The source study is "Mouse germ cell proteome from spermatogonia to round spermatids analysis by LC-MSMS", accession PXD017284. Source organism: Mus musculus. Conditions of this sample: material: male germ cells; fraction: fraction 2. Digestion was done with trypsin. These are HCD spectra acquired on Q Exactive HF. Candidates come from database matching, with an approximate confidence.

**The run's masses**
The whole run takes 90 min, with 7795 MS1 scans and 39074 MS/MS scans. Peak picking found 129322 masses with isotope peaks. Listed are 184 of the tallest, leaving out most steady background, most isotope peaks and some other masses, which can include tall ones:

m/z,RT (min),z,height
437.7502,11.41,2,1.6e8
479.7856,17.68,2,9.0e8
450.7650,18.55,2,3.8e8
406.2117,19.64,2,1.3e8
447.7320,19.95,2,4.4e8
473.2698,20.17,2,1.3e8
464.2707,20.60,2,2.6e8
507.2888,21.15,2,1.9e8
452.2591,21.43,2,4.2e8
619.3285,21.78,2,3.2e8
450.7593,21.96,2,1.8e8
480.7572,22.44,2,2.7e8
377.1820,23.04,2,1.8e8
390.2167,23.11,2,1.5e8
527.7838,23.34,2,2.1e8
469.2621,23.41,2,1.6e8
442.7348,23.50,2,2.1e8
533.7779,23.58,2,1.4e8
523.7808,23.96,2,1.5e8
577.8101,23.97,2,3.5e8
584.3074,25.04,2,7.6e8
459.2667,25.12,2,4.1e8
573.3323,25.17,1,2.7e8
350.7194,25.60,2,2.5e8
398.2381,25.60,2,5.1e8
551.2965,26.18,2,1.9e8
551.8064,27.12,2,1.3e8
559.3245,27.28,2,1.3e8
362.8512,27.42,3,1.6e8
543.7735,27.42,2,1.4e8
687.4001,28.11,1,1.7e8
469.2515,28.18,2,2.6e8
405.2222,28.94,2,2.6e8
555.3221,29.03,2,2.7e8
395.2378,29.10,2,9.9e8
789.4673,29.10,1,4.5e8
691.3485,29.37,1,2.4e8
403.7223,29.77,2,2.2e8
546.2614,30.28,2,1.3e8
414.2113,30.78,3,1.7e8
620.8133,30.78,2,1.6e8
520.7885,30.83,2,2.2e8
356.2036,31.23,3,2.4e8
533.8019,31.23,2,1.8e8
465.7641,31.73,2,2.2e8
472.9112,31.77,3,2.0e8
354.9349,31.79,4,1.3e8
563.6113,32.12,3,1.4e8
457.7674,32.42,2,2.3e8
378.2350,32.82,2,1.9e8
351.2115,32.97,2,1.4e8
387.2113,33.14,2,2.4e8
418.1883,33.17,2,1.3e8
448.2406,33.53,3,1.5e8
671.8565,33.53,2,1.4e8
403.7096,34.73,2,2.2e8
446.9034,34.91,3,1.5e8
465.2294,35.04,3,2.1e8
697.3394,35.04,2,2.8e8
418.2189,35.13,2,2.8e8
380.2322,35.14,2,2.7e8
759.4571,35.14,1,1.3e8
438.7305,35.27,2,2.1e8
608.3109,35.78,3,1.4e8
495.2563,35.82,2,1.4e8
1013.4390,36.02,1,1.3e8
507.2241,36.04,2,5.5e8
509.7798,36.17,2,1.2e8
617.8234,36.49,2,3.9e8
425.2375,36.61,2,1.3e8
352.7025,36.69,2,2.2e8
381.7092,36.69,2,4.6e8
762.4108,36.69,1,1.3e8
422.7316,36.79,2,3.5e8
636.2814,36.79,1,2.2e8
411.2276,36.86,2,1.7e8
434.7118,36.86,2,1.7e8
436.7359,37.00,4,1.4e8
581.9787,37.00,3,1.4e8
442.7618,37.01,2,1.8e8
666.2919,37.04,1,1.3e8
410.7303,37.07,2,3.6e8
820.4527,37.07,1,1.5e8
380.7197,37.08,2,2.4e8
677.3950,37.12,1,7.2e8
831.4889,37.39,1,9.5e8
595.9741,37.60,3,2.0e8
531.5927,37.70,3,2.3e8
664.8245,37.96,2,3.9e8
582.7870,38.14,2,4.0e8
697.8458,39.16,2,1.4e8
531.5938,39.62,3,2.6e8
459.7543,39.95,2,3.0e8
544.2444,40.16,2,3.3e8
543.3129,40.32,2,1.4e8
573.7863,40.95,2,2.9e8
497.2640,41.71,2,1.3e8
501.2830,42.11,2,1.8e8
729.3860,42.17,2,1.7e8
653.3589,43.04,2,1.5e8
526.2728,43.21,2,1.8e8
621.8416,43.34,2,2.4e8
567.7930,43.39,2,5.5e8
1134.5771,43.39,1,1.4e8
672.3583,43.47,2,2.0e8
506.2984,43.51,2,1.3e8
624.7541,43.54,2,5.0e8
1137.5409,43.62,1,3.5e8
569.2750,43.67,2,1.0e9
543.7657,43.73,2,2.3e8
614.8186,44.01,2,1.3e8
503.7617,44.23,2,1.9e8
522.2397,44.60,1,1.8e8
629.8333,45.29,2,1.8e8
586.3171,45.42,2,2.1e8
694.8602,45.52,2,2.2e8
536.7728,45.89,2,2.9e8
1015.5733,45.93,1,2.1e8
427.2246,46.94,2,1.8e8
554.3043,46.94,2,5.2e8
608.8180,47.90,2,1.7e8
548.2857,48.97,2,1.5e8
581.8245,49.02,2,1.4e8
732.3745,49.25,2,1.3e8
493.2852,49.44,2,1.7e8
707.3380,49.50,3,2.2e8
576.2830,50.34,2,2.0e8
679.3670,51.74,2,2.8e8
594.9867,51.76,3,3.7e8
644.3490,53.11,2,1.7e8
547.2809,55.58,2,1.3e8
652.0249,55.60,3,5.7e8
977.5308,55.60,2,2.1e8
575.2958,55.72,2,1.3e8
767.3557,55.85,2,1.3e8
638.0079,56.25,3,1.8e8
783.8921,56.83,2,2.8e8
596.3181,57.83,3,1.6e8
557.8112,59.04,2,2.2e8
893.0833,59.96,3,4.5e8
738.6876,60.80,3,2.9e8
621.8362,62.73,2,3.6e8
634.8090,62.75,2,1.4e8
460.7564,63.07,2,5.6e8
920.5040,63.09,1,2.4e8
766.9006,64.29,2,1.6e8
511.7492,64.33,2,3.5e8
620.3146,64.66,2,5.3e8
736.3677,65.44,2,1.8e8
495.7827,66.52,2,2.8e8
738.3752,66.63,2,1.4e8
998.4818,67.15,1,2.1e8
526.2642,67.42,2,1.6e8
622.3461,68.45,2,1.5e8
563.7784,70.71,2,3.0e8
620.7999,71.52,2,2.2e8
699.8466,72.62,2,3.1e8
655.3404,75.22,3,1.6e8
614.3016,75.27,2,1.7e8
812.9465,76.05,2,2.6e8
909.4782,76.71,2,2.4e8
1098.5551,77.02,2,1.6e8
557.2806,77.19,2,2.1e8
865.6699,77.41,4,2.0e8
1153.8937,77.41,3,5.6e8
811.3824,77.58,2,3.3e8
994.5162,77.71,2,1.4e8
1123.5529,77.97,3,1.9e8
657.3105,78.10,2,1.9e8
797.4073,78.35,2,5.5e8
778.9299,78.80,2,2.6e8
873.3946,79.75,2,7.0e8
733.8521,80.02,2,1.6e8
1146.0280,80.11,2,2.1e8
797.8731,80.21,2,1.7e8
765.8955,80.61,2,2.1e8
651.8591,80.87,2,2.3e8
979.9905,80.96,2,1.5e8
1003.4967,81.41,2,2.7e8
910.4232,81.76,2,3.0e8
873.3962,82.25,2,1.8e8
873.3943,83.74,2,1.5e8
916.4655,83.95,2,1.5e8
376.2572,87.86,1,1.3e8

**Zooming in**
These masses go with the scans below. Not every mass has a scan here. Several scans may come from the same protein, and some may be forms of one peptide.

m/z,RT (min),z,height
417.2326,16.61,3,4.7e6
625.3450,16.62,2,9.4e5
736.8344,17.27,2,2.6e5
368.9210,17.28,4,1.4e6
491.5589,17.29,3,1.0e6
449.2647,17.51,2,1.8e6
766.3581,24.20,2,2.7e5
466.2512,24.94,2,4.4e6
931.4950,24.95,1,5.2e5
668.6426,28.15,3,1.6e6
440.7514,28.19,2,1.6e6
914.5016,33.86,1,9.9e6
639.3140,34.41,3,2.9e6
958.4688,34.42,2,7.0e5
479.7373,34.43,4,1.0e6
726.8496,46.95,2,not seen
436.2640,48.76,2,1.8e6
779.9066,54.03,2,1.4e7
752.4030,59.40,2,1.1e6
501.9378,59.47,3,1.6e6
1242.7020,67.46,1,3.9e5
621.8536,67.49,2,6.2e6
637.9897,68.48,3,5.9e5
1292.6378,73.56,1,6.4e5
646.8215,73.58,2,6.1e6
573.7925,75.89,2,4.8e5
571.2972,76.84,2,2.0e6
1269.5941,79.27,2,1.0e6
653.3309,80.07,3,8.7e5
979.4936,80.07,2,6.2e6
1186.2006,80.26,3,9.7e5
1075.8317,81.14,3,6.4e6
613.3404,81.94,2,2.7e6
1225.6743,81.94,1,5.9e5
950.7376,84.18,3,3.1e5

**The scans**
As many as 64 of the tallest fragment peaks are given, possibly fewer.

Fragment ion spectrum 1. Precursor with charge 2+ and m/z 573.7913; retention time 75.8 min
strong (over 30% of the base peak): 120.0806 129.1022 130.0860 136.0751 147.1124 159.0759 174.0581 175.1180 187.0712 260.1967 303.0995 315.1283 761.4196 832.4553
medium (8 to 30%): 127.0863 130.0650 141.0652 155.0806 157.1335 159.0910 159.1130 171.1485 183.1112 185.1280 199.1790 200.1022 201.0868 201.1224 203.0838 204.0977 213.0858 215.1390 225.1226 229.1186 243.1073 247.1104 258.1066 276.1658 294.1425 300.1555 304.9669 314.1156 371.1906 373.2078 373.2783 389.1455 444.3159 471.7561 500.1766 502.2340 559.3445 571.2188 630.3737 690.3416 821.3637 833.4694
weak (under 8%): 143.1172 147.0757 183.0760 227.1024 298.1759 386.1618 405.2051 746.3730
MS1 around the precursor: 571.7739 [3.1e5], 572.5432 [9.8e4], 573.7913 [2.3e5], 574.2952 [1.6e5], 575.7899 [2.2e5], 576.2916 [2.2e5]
Interpreted peaks: 147.1124 [y1] | 260.1967 [y2] | 373.2783 [y3] | 444.3159 [y4] | 559.3445 [y5] | 630.3737 [y6] | 761.4196 [y7] | 832.4553 [y8] | 187.0712 [b2] | 315.1283 [b3] | 386.1618 [b4] | 129.1022 [y1-H2O] | 130.0860 [y1-NH3] | 471.7561 [y9-H2O 2+] | 500.1766 [b5-NH3] | 571.2188 [b6-NH3] | 159.0759 [a2] | 258.1066 [ADA internal] | 300.1555 [DAL internal] | 371.1906 [ADAL internal] | 389.1455 [AMAD internal]
What it could be:
1. N[Deamidated]AQAMADALLK	98%

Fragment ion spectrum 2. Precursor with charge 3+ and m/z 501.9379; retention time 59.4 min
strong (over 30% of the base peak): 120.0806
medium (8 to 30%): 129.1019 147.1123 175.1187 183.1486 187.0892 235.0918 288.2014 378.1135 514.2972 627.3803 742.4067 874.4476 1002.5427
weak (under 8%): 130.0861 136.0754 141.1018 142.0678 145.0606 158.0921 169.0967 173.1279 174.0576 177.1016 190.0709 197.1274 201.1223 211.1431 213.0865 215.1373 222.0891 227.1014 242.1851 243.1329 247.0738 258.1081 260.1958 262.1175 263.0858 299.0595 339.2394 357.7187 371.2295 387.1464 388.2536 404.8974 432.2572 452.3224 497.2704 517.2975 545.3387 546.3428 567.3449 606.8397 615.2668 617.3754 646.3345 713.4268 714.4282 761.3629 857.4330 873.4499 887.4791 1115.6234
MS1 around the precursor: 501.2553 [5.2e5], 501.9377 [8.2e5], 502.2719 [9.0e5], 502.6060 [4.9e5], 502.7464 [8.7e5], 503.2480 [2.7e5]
Interpreted peaks: 147.1123 [y1] | 260.1958 [y2] | 388.2536 [y3] | 517.2975 [y4] | 646.3345 [y5] | 761.3629 [y6] | 874.4476 [y7] | 1002.5427 [y8] | 1115.6234 [y9] | 606.8397 [y10 2+] | 404.8974 [y10 3+] | 145.0606 [b2] | 129.1019 [y1-H2O] | 130.0861 [y1-NH3] | 242.1851 [y2-H2O] | 371.2295 [y3-NH3] | 183.1486 [PI-CO internal] | 211.1431 [PI internal] | 258.1081 [EQ internal] | 339.2394 [PIK internal] | 387.1464 [EEQ internal] | 452.3224 [PIKL internal] | 567.3449 [PIKLD internal] | 120.0806 [imm(F)]
What it could be:
1. SGFPIKLDEEQLK	99%
Likely co-fragmented peptide: MMDIPEIR, charge 2, m/z 502.75; its peaks: 175.1187 [y1] | 263.0858 [b2] | 288.2014 [y2] | 378.1135 [b3] | 514.2972 [y4] | 627.3803 [y5] | 742.4067 [y6] | 873.4499 [y7]

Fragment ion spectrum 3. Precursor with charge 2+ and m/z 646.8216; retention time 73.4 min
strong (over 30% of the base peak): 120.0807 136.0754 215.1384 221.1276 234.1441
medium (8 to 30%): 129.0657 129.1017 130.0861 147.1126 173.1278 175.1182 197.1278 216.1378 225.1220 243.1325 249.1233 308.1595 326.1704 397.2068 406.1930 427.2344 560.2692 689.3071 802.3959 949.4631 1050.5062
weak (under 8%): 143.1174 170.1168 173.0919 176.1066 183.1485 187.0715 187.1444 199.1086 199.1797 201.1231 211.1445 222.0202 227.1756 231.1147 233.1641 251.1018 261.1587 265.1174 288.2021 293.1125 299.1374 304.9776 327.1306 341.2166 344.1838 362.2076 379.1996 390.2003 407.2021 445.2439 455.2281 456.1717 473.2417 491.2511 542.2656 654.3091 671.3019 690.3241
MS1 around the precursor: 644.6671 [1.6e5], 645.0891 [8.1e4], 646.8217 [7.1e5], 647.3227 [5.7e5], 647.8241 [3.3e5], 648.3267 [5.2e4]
Interpreted peaks: 147.1126 [y1] | 234.1441 [y2] | 397.2068 [y3] | 560.2692 [y4] | 689.3071 [y5] | 802.3959 [y6] | 949.4631 [y7] | 1050.5062 [y8] | 243.1325 [b2] | 344.1838 [b3] | 491.2511 [b4] | 129.1017 [y1-H2O] | 130.0861 [y1-NH3] | 379.1996 [y3-H2O] | 542.2656 [y4-H2O] | 671.3019 [y5-H2O] | 225.1220 [b2-H2O] | 326.1704 [b3-H2O] | 473.2417 [b4-H2O] | 215.1384 [a2] | 221.1276 [TF-CO internal] | 233.1641 [FL-CO internal] | 249.1233 [TF internal] | 251.1018 [YS internal] | 261.1587 [FL internal] | 265.1174 [EY-CO internal] | 293.1125 [EY internal] | 299.1374 [YY-CO internal] | 327.1306 [YY internal] | 362.2076 [ITF internal] | 390.2003 [FLE internal] | 406.1930 [LEY internal] | 456.1717 [EYY internal] | 120.0807 [imm(F)] | 136.0754 [imm(Y)]
What it could be:
1. EITFLEYYSK	99%

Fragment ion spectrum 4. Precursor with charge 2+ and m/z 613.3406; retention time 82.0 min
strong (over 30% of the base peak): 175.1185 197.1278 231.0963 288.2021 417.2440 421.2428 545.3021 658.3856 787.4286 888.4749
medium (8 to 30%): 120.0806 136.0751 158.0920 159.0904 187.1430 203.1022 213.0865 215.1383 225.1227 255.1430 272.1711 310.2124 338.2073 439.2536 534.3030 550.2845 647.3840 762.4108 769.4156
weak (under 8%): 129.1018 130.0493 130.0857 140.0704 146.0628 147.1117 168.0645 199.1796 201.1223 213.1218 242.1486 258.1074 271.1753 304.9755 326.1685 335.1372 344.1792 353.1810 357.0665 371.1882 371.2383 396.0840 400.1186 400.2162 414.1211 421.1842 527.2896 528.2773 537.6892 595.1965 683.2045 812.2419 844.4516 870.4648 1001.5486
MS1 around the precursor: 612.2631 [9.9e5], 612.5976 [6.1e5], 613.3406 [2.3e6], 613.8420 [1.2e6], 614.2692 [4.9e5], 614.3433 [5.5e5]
Interpreted peaks: 175.1185 [y1] | 288.2021 [y2] | 417.2440 [y3] | 545.3021 [y4] | 658.3856 [y5] | 787.4286 [y6] | 888.4749 [y7] | 225.1227 [b2] | 338.2073 [b3] | 439.2536 [b4] | 158.0920 [y1-NH3] | 271.1753 [y2-NH3] | 400.2162 [y3-NH3] | 527.2896 [y4-H2O] | 528.2773 [y4-NH3] | 769.4156 [y6-H2O] | 870.4648 [y7-H2O] | 421.2428 [b4-H2O] | 550.2845 [b5-H2O] | 197.1278 [a2] | 310.2124 [a3] | 187.1430 [IT-CO internal] | 203.1022 [TE-CO internal] | 213.0865 [TE-H2O internal] | 215.1383 [IT internal] | 231.0963 [TE internal] | 242.1486 [LQ internal] | 258.1074 [QE internal] | 326.1685 [ITE-H2O internal] | 344.1792 [ITE internal] | 353.1810 [ELQ-H2O internal] | 371.1882 [ELQ internal]
What it could be:
1. [Gln->pyro-Glu]-QLITELQELR	99%

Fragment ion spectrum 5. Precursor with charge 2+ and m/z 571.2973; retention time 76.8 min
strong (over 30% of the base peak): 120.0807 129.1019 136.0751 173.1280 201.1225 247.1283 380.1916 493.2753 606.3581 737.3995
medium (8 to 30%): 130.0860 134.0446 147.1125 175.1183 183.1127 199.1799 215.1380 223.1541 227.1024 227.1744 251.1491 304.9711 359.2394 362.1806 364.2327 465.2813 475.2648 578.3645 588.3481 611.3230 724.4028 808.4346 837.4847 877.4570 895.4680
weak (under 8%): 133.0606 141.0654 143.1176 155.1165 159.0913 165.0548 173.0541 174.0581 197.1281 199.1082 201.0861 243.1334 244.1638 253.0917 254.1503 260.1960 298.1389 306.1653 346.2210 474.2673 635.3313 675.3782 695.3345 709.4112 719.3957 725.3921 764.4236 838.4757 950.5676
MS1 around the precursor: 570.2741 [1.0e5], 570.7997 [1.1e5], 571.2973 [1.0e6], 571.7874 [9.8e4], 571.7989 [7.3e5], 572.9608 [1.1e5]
Interpreted peaks: 134.0446 [y1] | 247.1283 [y2] | 243.1334 [b2] | 380.1916 [b3] | 493.2753 [b4] | 606.3581 [b5] | 737.3995 [b6] | 808.4346 [b7] | 895.4680 [b8] | 362.1806 [b3-H2O] | 475.2648 [b4-H2O] | 588.3481 [b5-H2O] | 719.3957 [b6-H2O] | 877.4570 [b8-H2O] | 215.1380 [a2] | 465.2813 [a4] | 578.3645 [a5] | 173.1280 [SL-CO internal] | 183.1127 [SL-H2O internal] | 199.1799 [LL-CO internal] | 201.1225 [SL internal] | 223.1541 [LH-CO internal] | 227.1744 [LL internal] | 251.1491 [LH internal] | 364.2327 [LHL internal]
What it could be:
1. ELHLLMASLD	99%

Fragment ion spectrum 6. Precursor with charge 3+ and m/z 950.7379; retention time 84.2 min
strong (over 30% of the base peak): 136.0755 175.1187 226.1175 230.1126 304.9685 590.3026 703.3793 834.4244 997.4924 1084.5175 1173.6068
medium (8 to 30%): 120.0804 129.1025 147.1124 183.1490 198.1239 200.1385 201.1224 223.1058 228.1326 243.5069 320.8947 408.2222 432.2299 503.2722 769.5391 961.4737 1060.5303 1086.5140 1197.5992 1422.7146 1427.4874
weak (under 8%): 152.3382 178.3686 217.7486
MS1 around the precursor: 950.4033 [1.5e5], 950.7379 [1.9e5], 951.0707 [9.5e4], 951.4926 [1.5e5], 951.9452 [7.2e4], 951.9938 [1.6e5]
Interpreted peaks: -
What it could be: unknown

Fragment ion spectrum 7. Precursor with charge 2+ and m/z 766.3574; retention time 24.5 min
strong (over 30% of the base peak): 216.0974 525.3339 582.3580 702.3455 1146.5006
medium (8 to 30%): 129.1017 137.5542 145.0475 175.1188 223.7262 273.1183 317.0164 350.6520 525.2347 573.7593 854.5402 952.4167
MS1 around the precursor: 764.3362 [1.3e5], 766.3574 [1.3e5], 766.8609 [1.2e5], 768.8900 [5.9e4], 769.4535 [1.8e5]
Interpreted peaks: 175.1188 [y1] | 952.4167 [y9] | 525.2347 [y10 2+] | 1146.5006 [y11] | 573.7593 [y11 2+] | 216.0974 [b2] | 273.1183 [b3]
What it could be:
1. NTGLPPPGSSTSTC[Carbamidomethyl]R	90%

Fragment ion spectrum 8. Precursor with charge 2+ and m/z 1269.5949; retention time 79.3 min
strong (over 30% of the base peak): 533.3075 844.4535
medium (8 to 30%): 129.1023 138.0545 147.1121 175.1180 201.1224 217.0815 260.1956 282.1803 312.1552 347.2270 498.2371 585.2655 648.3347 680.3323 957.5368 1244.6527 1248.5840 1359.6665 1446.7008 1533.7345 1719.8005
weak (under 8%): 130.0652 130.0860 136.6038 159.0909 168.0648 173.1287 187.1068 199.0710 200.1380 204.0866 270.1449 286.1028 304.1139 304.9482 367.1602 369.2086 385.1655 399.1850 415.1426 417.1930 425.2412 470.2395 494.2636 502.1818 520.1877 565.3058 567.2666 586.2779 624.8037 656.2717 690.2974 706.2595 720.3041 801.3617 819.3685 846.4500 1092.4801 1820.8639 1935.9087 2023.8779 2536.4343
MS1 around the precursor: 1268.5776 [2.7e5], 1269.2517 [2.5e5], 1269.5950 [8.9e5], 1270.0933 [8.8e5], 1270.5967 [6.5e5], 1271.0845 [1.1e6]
Interpreted peaks: 147.1121 [y1] | 260.1956 [y2] | 347.2270 [y3] | 533.3075 [y4] | 648.3347 [y5] | 844.4535 [y7] | 957.5368 [y8] | 1244.6527 [y11] | 1359.6665 [y12] | 680.3323 [y12 2+] | 1446.7008 [y13] | 1533.7345 [y14] | 1719.8005 [y15] | 1820.8639 [y16] | 187.1068 [b2] | 819.3685 [b8] | 1092.4801 [b10] | 129.1023 [y1-H2O] | 130.0860 [y1-NH3] | 282.1803 [b3-H2O] | 369.2086 [b4-H2O] | 801.3617 [b8-H2O] | 173.1287 [SL-CO internal] | 199.0710 [SE-H2O internal] | 201.1224 [SL internal] | 217.0815 [SE internal] | 286.1028 [SES-H2O internal] | 304.1139 [SES internal] | 312.1552 [PVD internal] | 417.1930 [SLSE internal] | 585.2655 [PVDWS internal] | 159.0909 [imm(W)]
What it could be:
1. VSLSESDTWSSDGTELPVDWSIK	99%

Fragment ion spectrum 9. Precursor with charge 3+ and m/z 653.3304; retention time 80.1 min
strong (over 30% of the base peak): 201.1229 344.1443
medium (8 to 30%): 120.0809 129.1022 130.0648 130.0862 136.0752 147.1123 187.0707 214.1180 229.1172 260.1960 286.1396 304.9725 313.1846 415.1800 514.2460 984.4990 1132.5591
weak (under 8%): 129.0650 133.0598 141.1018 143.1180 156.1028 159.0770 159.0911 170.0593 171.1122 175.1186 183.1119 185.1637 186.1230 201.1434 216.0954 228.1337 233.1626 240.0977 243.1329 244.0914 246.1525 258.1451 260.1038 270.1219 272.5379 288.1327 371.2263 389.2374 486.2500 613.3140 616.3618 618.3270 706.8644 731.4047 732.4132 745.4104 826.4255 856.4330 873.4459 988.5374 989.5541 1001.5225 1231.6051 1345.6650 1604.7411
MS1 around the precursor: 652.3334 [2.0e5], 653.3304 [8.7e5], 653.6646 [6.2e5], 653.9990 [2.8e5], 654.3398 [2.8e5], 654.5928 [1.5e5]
Interpreted peaks: 147.1123 [y1] | 260.1960 [y2] | 389.2374 [y3] | 616.3618 [y5] | 745.4104 [y6] | 1001.5225 [y8] | 1132.5591 [y9] | 1345.6650 [y11] | 229.1172 [b2] | 344.1443 [b3] | 415.1800 [b4] | 514.2460 [b5] | 613.3140 [b6] | 826.4255 [b8] | 129.1022 [y1-H2O] | 130.0862 [y1-NH3] | 371.2263 [y3-H2O] | 856.4330 [y7-NH3] | 984.4990 [y8-NH3] | 201.1229 [a2] | 486.2500 [a5] | 143.1180 [AV-CO internal] | 159.0770 [DA-CO internal] | 171.1122 [AV internal] | 186.1230 [VN-CO internal] | 187.0707 [DA internal] | 214.1180 [VN internal] | 216.0954 [EN-CO internal] | 228.1337 [NL internal] | 243.1329 [LE internal] | 244.0914 [EN internal] | 260.1038 [MQ internal] | 286.1396 [DAV internal] | 313.1846 [VVN internal]
What it could be:
1. DLDAVVNVMQQENLELK	99%

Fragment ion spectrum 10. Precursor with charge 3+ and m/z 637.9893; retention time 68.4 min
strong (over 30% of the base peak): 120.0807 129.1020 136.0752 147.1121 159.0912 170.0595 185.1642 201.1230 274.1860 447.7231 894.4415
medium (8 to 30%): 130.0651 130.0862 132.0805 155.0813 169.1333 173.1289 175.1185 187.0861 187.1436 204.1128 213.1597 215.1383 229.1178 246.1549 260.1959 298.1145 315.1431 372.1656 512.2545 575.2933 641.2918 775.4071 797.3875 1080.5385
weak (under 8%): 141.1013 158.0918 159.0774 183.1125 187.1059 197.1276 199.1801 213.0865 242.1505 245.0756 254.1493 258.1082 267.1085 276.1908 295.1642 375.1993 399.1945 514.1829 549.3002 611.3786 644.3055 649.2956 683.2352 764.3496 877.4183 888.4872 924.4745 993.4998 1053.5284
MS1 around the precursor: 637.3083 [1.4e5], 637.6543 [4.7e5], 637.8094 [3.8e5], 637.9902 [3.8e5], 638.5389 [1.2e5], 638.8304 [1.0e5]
Interpreted peaks: 147.1121 [y1] | 260.1959 [y2] | 187.1436 [y3 2+] | 924.4745 [y8] | 1053.5284 [y9] | 213.1597 [b2] | 129.1020 [y1-H2O] | 130.0862 [y1-NH3] | 375.1993 [y6-NH3 2+] | 185.1642 [a2] | 120.0807 [imm(F)]
What it could be:
1. VLQEEMKEGTDMFIIK with an M+1 precursor	75%
2. something unlisted	25%

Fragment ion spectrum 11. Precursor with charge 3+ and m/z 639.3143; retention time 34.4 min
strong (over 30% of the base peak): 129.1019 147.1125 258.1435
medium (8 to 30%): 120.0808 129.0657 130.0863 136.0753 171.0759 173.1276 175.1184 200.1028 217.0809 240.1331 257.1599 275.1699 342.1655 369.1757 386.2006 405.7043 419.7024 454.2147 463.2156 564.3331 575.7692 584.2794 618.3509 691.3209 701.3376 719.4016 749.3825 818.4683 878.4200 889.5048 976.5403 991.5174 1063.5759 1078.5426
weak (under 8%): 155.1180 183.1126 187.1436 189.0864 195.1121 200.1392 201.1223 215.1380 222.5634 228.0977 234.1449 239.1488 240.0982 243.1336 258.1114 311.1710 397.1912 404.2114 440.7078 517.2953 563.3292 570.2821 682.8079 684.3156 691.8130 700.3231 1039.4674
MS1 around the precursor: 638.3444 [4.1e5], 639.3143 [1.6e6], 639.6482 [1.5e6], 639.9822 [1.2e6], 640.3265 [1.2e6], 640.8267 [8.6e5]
Interpreted peaks: 147.1125 [y1] | 275.1699 [y2] | 404.2114 [y3] | 517.2953 [y4] | 618.3509 [y5] | 749.3825 [y6] | 878.4200 [y7] | 991.5174 [y8] | 1078.5426 [y9] | 200.1392 [b2] | 701.3376 [b6] | 419.7024 [b7 2+] | 463.2156 [b8 2+] | 584.2794 [b10 2+] | 700.3231 [b12 2+] | 129.1019 [y1-H2O] | 130.0863 [y1-NH3] | 257.1599 [y2-H2O] | 258.1435 [y2-NH3] | 386.2006 [y3-H2O] | 183.1126 [b2-NH3] | 311.1710 [b3-NH3] | 684.3156 [b6-NH3] | 342.1655 [b6-H2O 2+] | 454.2147 [b8-H2O 2+] | 575.7692 [b10-NH3 2+] | 691.3209 [b12-H2O 2+] | 691.8130 [b12-NH3 2+] | 173.1276 [SL-CO internal] | 187.1436 [TL-CO internal] | 200.1028 [AQ internal] | 201.1223 [SL internal] | 215.1380 [TL internal] | 243.1336 [LE internal]
What it could be:
1. KAQMQNHSLEMTLEQK	99%

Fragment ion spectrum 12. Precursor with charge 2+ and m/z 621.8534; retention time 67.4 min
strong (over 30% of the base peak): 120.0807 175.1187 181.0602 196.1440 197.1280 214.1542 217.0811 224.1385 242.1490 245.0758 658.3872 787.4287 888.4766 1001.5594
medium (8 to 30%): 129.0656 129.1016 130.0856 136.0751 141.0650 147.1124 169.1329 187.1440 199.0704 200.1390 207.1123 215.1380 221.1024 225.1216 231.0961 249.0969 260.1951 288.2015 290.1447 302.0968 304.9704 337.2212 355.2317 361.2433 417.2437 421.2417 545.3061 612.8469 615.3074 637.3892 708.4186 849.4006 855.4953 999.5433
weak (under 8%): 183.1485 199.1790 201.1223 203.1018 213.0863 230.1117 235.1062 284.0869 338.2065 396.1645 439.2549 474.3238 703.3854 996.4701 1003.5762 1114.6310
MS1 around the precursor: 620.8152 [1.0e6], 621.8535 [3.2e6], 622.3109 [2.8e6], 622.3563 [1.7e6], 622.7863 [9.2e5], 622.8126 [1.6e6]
Against scan 4, this peptide measures about 17.03 Da heavier. Shared peaks include that scan's y1, y2, y3, y4, y5, y6 and y7. Moved by the same mass: scan 4's b2 to 242.1490, b3 to 355.2317.
Interpreted peaks: 175.1187 [y1] | 288.2015 [y2] | 417.2437 [y3] | 545.3061 [y4] | 658.3872 [y5] | 787.4287 [y6] | 888.4766 [y7] | 1001.5594 [y8] | 1114.6310 [y9] | 242.1490 [b2] | 355.2317 [b3] | 224.1385 [b2-H2O] | 225.1216 [b2-NH3] | 337.2212 [b3-H2O] | 338.2065 [b3-NH3] | 439.2549 [b4-NH3] | 214.1542 [a2] | 612.8469 [precursor-H2O 2+] | 187.1440 [IT-CO internal] | 197.1280 [IT-H2O internal] | 203.1018 [TE-CO internal] | 213.0863 [TE-H2O internal] | 215.1380 [IT internal] | 231.0961 [TE internal]
What it could be:
1. QLITELQELR	99%
Likely co-fragmented peptide: DEGSFAYLTIK, charge 2, m/z 622.31; its peaks: 147.1124 [y1] | 245.0758 [b2] | 260.1951 [y2] | 302.0968 [b3] | 361.2433 [y3] | 474.3238 [y4] | 637.3892 [y5] | 855.4953 [y7] | 999.5433 [y9]

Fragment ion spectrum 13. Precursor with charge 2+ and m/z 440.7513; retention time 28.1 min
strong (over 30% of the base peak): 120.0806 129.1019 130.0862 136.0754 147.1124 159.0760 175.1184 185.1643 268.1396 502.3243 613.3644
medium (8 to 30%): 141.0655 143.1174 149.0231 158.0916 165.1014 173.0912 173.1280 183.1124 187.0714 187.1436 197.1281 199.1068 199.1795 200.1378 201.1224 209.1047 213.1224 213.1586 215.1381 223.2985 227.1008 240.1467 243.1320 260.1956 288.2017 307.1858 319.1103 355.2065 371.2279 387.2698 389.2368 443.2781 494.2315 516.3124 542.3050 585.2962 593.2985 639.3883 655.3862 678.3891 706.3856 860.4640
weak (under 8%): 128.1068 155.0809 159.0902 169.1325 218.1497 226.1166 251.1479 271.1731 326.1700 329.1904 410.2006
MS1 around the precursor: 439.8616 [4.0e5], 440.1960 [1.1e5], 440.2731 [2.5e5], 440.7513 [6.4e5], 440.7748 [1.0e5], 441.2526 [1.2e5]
Interpreted peaks: 175.1184 [y1] | 288.2017 [y2] | 387.2698 [y3] | 516.3124 [y4] | 613.3644 [y5] | 307.1858 [y5 2+] | 268.1396 [b2] | 494.2315 [b4] | 593.2985 [b5] | 706.3856 [b6] | 158.0916 [y1-NH3] | 271.1731 [y2-NH3] | 240.1467 [a2] | 678.3891 [a6] | 326.1700 [PEV internal]
What it could be:
1. [Gln->pyro-Glu]-QRPEVLR	99%

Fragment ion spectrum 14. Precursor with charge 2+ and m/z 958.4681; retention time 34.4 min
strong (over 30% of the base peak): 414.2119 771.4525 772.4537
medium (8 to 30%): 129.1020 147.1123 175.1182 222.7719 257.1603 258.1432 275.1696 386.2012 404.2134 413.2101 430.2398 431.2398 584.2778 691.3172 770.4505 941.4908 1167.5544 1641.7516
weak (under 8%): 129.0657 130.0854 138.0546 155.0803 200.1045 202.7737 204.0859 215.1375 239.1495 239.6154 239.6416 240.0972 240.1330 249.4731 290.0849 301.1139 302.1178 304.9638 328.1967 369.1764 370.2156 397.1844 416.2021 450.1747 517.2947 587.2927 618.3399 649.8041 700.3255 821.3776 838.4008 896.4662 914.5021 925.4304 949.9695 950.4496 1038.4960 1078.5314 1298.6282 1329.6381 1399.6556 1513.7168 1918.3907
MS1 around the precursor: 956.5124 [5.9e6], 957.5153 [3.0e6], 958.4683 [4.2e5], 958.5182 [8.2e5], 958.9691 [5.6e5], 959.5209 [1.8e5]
The same neutral mass as scan 11, at another charge and at about the same time. Recurring here: scan 11's b10 2+, b12 2+, y1, y2, y3, y4, y5 and y9.
Interpreted peaks: 147.1123 [y1] | 275.1696 [y2] | 404.2134 [y3] | 517.2947 [y4] | 618.3399 [y5] | 1078.5314 [y9] | 1329.6381 [y11] | 328.1967 [b3] | 587.2927 [b5] | 838.4008 [b7] | 925.4304 [b8] | 1038.4960 [b9] | 1167.5544 [b10] | 584.2778 [b10 2+] | 649.8041 [b11 2+] | 1399.6556 [b12] | 700.3255 [b12 2+] | 1641.7516 [b14] | 821.3776 [b14 2+] | 129.1020 [y1-H2O] | 130.0854 [y1-NH3] | 257.1603 [y2-H2O] | 258.1432 [y2-NH3] | 386.2012 [y3-H2O] | 691.3172 [b12-H2O 2+] | 949.9695 [precursor-NH3 2+]
What it could be:
1. KAQMQNHSLEMTLEQK	98%

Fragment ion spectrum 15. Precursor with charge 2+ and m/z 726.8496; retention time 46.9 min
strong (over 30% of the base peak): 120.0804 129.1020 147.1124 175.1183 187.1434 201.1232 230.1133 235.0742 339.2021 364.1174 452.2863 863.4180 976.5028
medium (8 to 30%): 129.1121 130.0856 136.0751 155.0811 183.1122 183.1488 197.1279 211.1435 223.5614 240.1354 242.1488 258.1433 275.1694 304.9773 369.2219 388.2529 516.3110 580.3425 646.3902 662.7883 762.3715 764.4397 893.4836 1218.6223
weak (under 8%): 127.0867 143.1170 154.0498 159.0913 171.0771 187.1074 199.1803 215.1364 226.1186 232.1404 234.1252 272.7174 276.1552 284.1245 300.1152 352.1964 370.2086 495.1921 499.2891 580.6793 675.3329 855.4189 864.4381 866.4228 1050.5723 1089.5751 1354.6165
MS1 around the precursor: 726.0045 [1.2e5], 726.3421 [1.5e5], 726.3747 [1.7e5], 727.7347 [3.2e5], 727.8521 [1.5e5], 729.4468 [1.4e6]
Interpreted peaks: 175.1183 [y1] | 232.1404 [y2] | 675.3329 [y6] | 762.3715 [y7] | 863.4180 [y8] | 976.5028 [y9] | 1089.5751 [y10] | 1218.6223 [y11] | 235.0742 [b2] | 364.1174 [b3] | 171.0771 [b2-CH4SO] | 300.1152 [b3-CH4SO] | 129.1121 [imm(R)]
What it could be:
1. SM[Oxidation]ELLTSSLNEGR	99%

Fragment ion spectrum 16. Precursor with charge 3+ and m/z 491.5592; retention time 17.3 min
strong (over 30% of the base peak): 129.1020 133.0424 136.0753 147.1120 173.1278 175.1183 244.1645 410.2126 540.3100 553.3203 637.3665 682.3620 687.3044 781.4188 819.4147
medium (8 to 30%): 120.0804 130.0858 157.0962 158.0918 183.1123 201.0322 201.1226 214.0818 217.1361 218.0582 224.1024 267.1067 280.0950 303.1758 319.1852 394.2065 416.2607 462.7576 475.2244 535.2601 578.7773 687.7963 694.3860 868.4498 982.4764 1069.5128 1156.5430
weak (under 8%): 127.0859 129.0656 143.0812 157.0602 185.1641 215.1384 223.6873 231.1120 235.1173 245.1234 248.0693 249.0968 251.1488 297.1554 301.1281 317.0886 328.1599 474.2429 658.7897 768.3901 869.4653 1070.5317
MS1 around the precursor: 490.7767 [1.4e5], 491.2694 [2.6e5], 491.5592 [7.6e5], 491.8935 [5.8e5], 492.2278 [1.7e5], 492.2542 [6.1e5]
Interpreted peaks: 175.1183 [y1] | 303.1758 [y2] | 416.2607 [y3] | 553.3203 [y4] | 682.3620 [y5] | 819.4147 [y6] | 410.2126 [y6 2+] | 982.4764 [y7] | 1069.5128 [y8] | 535.2601 [y8 2+] | 1156.5430 [y9] | 578.7773 [y9 2+] | 658.7897 [y10 2+] | 687.3044 [y11 2+] | 157.0962 [b2] | 158.0918 [y1-NH3] | 129.1020 [a2] | 218.0582 [GC[Carbamidomethyl] internal] | 248.0693 [C[Carbamidomethyl]S internal] | 249.0968 [HE-H2O internal] | 251.1488 [HL internal] | 267.1067 [HE internal] | 301.1281 [YH internal] | 133.0424 [imm(C(cam))] | 136.0753 [imm(Y)]
What it could be:
1. VGC[Carbamidomethyl]SSYHEHLQR	99%

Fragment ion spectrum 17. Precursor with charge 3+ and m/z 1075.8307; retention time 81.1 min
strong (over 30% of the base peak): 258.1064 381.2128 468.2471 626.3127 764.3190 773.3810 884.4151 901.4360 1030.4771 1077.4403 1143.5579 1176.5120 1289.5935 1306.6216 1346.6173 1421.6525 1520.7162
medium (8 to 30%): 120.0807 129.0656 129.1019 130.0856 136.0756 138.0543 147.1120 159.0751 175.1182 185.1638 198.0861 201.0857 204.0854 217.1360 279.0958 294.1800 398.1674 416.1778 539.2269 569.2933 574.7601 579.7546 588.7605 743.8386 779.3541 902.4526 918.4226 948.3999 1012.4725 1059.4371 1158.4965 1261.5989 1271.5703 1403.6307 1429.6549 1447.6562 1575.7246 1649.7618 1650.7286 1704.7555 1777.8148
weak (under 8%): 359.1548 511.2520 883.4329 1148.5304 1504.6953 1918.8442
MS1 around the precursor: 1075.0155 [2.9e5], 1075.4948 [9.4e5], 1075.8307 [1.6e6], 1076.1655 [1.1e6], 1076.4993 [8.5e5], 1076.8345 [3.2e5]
Interpreted peaks: 147.1120 [y1] | 294.1800 [y2] | 381.2128 [y3] | 468.2471 [y4] | 569.2933 [y5] | 626.3127 [y6] | 773.3810 [y7] | 901.4360 [y8] | 1030.4771 [y9] | 1143.5579 [y10] | 1306.6216 [y11] | 1421.6525 [y12] | 1520.7162 [y13] | 1649.7618 [y14] | 1777.8148 [y16] | 764.3190 [b6] | 948.3999 [b8] | 1077.4403 [b9] | 539.2269 [b9 2+] | 1176.5120 [b10] | 588.7605 [b10 2+] | 1289.5935 [b11] | 1346.6173 [b12] | 1447.6562 [b13] | 1504.6953 [b14] | 1575.7246 [b15] | 1704.7555 [b16] | 1918.8442 [b18] | 129.1019 [y1-H2O] | 130.0856 [y1-NH3] | 883.4329 [y8-H2O] | 884.4151 [y8-NH3] | 1012.4725 [y9-H2O] | 1403.6307 [y12-H2O] | 1059.4371 [b9-H2O] | 1158.4965 [b10-H2O] | 579.7546 [b10-H2O 2+] | 1271.5703 [b11-H2O] | 1429.6549 [b13-H2O] | 743.8386 [b14-H2O 2+] | 779.3541 [b15-H2O 2+] | 1261.5989 [a11] | 129.0656 [GA internal] | 159.0751 [GT internal] | 201.0857 [AE internal] | 258.1064 [EQ internal] | 279.0958 [DY internal] | 359.1548 [TGAE internal] | 120.0807 [imm(F)] | 136.0756 [imm(Y)]
What it could be:
1. EESFRDPSEVLGTGAEVDYLEQFGTSSFK with an M+1 precursor	99%

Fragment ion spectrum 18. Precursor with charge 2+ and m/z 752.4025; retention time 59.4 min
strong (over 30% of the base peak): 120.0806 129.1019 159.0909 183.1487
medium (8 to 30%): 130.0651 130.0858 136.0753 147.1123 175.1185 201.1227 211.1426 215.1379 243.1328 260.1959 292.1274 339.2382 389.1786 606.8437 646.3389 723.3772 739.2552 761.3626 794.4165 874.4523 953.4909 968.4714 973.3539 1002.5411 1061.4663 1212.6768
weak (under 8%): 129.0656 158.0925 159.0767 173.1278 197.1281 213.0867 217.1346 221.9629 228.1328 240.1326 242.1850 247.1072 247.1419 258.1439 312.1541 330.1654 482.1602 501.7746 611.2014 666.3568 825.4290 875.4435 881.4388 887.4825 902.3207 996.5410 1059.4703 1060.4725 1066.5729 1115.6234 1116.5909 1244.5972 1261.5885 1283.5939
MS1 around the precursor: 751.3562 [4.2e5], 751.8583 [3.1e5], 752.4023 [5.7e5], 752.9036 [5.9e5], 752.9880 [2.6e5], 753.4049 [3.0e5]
The same neutral mass as scan 2, in a different charge state and at about the same time. Shared peaks include scan 2's y1, y2, y5, y6, y7, y8, y9 and y10 2+.
Interpreted peaks: 147.1123 [y1] | 260.1959 [y2] | 646.3389 [y5] | 761.3626 [y6] | 874.4523 [y7] | 1002.5411 [y8] | 501.7746 [y8 2+] | 1115.6234 [y9] | 1212.6768 [y10] | 606.8437 [y10 2+] | 292.1274 [b3] | 389.1786 [b4] | 1244.5972 [b11] | 129.1019 [y1-H2O] | 130.0858 [y1-NH3] | 242.1850 [y2-H2O] | 339.2382 [PIK internal] | 120.0806 [imm(F)]
What it could be:
1. SGFPIKLDEEQLK	99%

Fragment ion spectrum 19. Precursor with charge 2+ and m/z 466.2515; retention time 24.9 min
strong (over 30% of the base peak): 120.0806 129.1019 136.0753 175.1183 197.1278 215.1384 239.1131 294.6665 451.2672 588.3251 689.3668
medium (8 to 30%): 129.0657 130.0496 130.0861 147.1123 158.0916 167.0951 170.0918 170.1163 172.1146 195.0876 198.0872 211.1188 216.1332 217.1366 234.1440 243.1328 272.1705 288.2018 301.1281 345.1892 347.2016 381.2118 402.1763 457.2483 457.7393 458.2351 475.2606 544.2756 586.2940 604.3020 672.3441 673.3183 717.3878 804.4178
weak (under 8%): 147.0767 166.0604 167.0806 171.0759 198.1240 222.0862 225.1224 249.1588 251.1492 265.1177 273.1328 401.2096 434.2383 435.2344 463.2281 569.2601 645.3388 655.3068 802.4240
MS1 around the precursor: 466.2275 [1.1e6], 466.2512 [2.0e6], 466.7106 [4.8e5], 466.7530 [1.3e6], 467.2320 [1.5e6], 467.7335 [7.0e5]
Interpreted peaks: 175.1183 [y1] | 288.2018 [y2] | 451.2672 [y3] | 588.3251 [y4] | 294.6665 [y4 2+] | 689.3668 [y5] | 345.1892 [y5 2+] | 243.1328 [b2] | 158.0916 [y1-NH3] | 434.2383 [y3-NH3] | 672.3441 [y5-NH3] | 225.1224 [b2-H2O] | 463.2281 [b4-H2O] | 215.1384 [a2] | 457.2483 [precursor-H2O 2+] | 457.7393 [precursor-NH3 2+] | 211.1188 [TH-CO internal] | 239.1131 [TH internal] | 273.1328 [HY-CO internal] | 301.1281 [HY internal] | 402.1763 [THY internal] | 136.0753 [imm(Y)]
What it could be:
1. EITHYIR	99%

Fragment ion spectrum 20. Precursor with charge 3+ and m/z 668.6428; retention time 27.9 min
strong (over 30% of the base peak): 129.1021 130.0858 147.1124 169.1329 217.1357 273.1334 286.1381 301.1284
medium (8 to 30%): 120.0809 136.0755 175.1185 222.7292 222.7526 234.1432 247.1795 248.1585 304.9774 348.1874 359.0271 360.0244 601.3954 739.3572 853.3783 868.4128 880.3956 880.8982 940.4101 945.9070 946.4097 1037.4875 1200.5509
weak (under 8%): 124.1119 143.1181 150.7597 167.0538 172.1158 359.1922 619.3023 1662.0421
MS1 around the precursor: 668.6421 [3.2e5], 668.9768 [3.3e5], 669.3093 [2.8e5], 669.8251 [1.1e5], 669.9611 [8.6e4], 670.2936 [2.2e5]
Interpreted peaks: -
What it could be: not identified

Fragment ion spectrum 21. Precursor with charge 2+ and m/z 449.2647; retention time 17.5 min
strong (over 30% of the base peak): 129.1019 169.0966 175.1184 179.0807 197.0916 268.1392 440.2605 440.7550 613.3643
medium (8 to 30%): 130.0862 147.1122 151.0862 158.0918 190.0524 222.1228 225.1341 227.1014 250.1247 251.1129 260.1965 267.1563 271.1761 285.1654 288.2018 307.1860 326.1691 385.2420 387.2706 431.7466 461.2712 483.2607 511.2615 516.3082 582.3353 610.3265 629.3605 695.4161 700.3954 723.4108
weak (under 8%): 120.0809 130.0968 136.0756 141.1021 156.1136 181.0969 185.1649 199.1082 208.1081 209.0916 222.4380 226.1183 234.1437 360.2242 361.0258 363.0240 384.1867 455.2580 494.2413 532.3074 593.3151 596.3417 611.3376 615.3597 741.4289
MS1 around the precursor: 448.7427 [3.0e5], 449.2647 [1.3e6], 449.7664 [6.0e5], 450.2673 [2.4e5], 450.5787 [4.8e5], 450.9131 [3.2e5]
Against scan 13, the neutral mass is about 17.03 Da heavier. Recurring here: scan 13's y1, y2, y3, y4, y5 and y5 2+. Shifted by that mass: that scan's b2 to 285.1654, b4 to 511.2615, b5 to 610.3265, b6 to 723.4108.
Interpreted peaks: 175.1184 [y1] | 288.2018 [y2] | 387.2706 [y3] | 516.3082 [y4] | 613.3643 [y5] | 307.1860 [y5 2+] | 285.1654 [b2] | 511.2615 [b4] | 610.3265 [b5] | 723.4108 [b6] | 158.0918 [y1-NH3] | 271.1761 [y2-NH3] | 596.3417 [y5-NH3] | 267.1563 [b2-H2O] | 268.1392 [b2-NH3] | 582.3353 [a5] | 695.4161 [a6] | 440.2605 [precursor-H2O 2+] | 440.7550 [precursor-NH3 2+] | 199.1082 [PE-CO internal] | 209.0916 [PE-H2O internal] | 227.1014 [PE internal] | 326.1691 [PEV internal]
What it could be:
1. QRPEVLR	99%

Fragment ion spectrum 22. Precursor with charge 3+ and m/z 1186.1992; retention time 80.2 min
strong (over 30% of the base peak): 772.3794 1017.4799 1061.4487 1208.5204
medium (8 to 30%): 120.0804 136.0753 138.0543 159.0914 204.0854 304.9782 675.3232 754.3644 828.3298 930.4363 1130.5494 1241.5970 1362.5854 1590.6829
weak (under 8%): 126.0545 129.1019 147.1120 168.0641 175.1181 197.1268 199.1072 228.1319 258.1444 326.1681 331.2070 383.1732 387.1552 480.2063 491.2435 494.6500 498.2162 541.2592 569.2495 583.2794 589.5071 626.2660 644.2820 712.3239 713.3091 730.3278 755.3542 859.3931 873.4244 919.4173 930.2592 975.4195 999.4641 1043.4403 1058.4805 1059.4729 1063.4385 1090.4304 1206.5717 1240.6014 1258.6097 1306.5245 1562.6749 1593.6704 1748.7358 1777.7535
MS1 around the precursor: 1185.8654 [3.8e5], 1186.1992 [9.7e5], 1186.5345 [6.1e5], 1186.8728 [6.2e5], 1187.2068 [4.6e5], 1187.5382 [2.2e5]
Interpreted peaks: 147.1120 [y1] | 491.2435 [y4] | 675.3232 [y6] | 772.3794 [y7] | 873.4244 [y8] | 930.4363 [y9] | 1017.4799 [y10] | 1130.5494 [y11] | 1258.6097 [y12] | 387.1552 [b3] | 583.2794 [b5] | 712.3239 [b6] | 859.3931 [b7] | 1061.4487 [b9] | 1208.5204 [b10] | 1362.5854 [b12] | 730.3278 [b13 2+] | 1590.6829 [b14] | 129.1019 [y1-H2O] | 258.1444 [y2-NH3] | 754.3644 [y7-H2O] | 755.3542 [y7-NH3] | 999.4641 [y10-H2O] | 1240.6014 [y12-H2O] | 1241.5970 [y12-NH3] | 1043.4403 [b9-H2O] | 644.2820 [b11-H2O 2+] | 197.1268 [PV internal] | 199.1072 [TP internal] | 228.1319 [VQ internal] | 326.1681 [PVE internal] | 383.1732 [PGPM internal] | 498.2162 [PPSSE internal] | 569.2495 [PGPMW internal] | 120.0804 [imm(F)] | 136.0753 [imm(Y)] | 159.0914 [imm(W)]
What it could be:
1. DDRPVEFSDFPGPMWGSDYVQLSGTPPSSEQK with an M+1 precursor	99%

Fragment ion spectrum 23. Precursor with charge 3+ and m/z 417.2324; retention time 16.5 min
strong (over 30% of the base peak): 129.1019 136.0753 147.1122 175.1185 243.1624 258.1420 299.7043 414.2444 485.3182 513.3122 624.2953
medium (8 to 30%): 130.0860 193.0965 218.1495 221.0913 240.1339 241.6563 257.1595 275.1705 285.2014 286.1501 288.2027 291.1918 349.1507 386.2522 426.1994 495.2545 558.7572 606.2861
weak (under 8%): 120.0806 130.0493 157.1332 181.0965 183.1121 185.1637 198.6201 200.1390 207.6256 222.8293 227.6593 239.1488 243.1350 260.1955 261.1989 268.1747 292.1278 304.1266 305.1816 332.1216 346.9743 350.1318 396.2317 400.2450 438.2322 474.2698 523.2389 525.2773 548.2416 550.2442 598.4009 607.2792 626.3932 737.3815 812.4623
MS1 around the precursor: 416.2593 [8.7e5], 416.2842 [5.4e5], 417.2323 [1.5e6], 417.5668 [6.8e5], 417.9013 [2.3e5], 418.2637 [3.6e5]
Interpreted peaks: 147.1122 [y1] | 275.1705 [y2] | 438.2322 [y3] | 495.2545 [y4] | 624.2953 [y5] | 737.3815 [y6] | 285.2014 [b2] | 414.2444 [b3] | 207.6256 [b3 2+] | 513.3122 [b4] | 257.1595 [b4 2+] | 626.3932 [b5] | 812.4623 [b7] | 129.1019 [y1-H2O] | 130.0860 [y1-NH3] | 258.1420 [y2-NH3] | 606.2861 [y5-H2O] | 268.1747 [b2-NH3] | 396.2317 [b3-H2O] | 198.6201 [b3-H2O 2+] | 386.2522 [a3] | 485.3182 [a4] | 598.4009 [a5] | 193.0965 [GY-CO internal] | 221.0913 [GY internal] | 243.1350 [IE internal] | 292.1278 [YQ internal] | 332.1216 [EGY-H2O internal] | 349.1507 [GYQ internal] | 350.1318 [EGY internal] | 136.0753 [imm(Y)]
What it could be:
1. RKEVIEGYQK	99%

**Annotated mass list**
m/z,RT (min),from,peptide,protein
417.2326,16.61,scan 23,RKEVIEGYQK,Tacc3
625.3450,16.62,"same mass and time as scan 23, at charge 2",RKEVIEGYQK,Tacc3
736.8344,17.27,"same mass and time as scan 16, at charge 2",VGC[Carbamidomethyl]SSYHEHLQR,Map3k4
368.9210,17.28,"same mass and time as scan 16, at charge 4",VGC[Carbamidomethyl]SSYHEHLQR,Map3k4
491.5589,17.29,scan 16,VGC[Carbamidomethyl]SSYHEHLQR,Map3k4
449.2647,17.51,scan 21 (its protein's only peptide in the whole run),QRPEVLR,Brwd1 (rests on one peptide)
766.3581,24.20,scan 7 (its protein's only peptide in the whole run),NTGLPPPGSSTSTC[Carbamidomethyl]R,Cbx8 (rests on one peptide)
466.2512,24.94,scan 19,EITHYIR,Map3k4
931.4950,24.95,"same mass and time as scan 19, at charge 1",EITHYIR,Map3k4
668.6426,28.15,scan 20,unassigned,-
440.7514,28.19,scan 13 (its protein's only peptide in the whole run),[Gln->pyro-Glu]-QRPEVLR,Brwd1 (rests on one peptide)
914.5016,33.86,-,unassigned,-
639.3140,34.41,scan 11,KAQMQNHSLEMTLEQK,Tacc3
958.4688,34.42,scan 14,KAQMQNHSLEMTLEQK,Tacc3
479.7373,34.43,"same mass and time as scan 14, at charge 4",KAQMQNHSLEMTLEQK,Tacc3
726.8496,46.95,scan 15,SM[Oxidation]ELLTSSLNEGR,Efl1
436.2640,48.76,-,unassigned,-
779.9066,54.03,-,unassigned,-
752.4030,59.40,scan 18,SGFPIKLDEEQLK,Urb2
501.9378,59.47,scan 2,SGFPIKLDEEQLK,Urb2
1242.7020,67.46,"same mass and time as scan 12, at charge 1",QLITELQELR,Spc24
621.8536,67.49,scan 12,QLITELQELR,Spc24
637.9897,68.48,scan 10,VLQEEMKEGTDMFIIK with an M+1 precursor (uncertain),"Efl1, if the peptide is right"
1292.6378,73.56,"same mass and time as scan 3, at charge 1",EITFLEYYSK,Piwil2
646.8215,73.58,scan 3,EITFLEYYSK,Piwil2
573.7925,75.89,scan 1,N[Deamidated]AQAMADALLK,Shmt2
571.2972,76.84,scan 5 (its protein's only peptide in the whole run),ELHLLMASLD,Katnb1 (rests on one peptide)
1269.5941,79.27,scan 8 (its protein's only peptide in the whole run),VSLSESDTWSSDGTELPVDWSIK,Atp5po (rests on one peptide)
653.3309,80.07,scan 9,DLDAVVNVMQQENLELK,Tacc3
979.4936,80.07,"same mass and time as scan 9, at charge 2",DLDAVVNVMQQENLELK,Tacc3
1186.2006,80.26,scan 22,DDRPVEFSDFPGPMWGSDYVQLSGTPPSSEQK with an M+1 precursor,Map3k4
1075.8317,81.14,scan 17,EESFRDPSEVLGTGAEVDYLEQFGTSSFK with an M+1 precursor,Tacc3
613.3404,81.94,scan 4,[Gln->pyro-Glu]-QLITELQELR,Spc24
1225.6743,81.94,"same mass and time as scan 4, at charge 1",[Gln->pyro-Glu]-QLITELQELR,Spc24
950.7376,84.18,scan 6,unassigned,-

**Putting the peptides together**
- Scans 9, 11, 14, 17 and 23: 4 peptides of Transforming acidic coiled-coil-containing protein 3 (Tacc3, Q9JJ11). These scans cover residues 311-339, 433-449, 525-534 and 595-610 of its 631 residues.
- Scans 16, 19 and 22: 3 peptides of Mitogen-activated protein kinase kinase kinase 4 (Map3k4, O08648). These scans cover residues 328-339, 555-586 and 726-732 of its 1597 residues.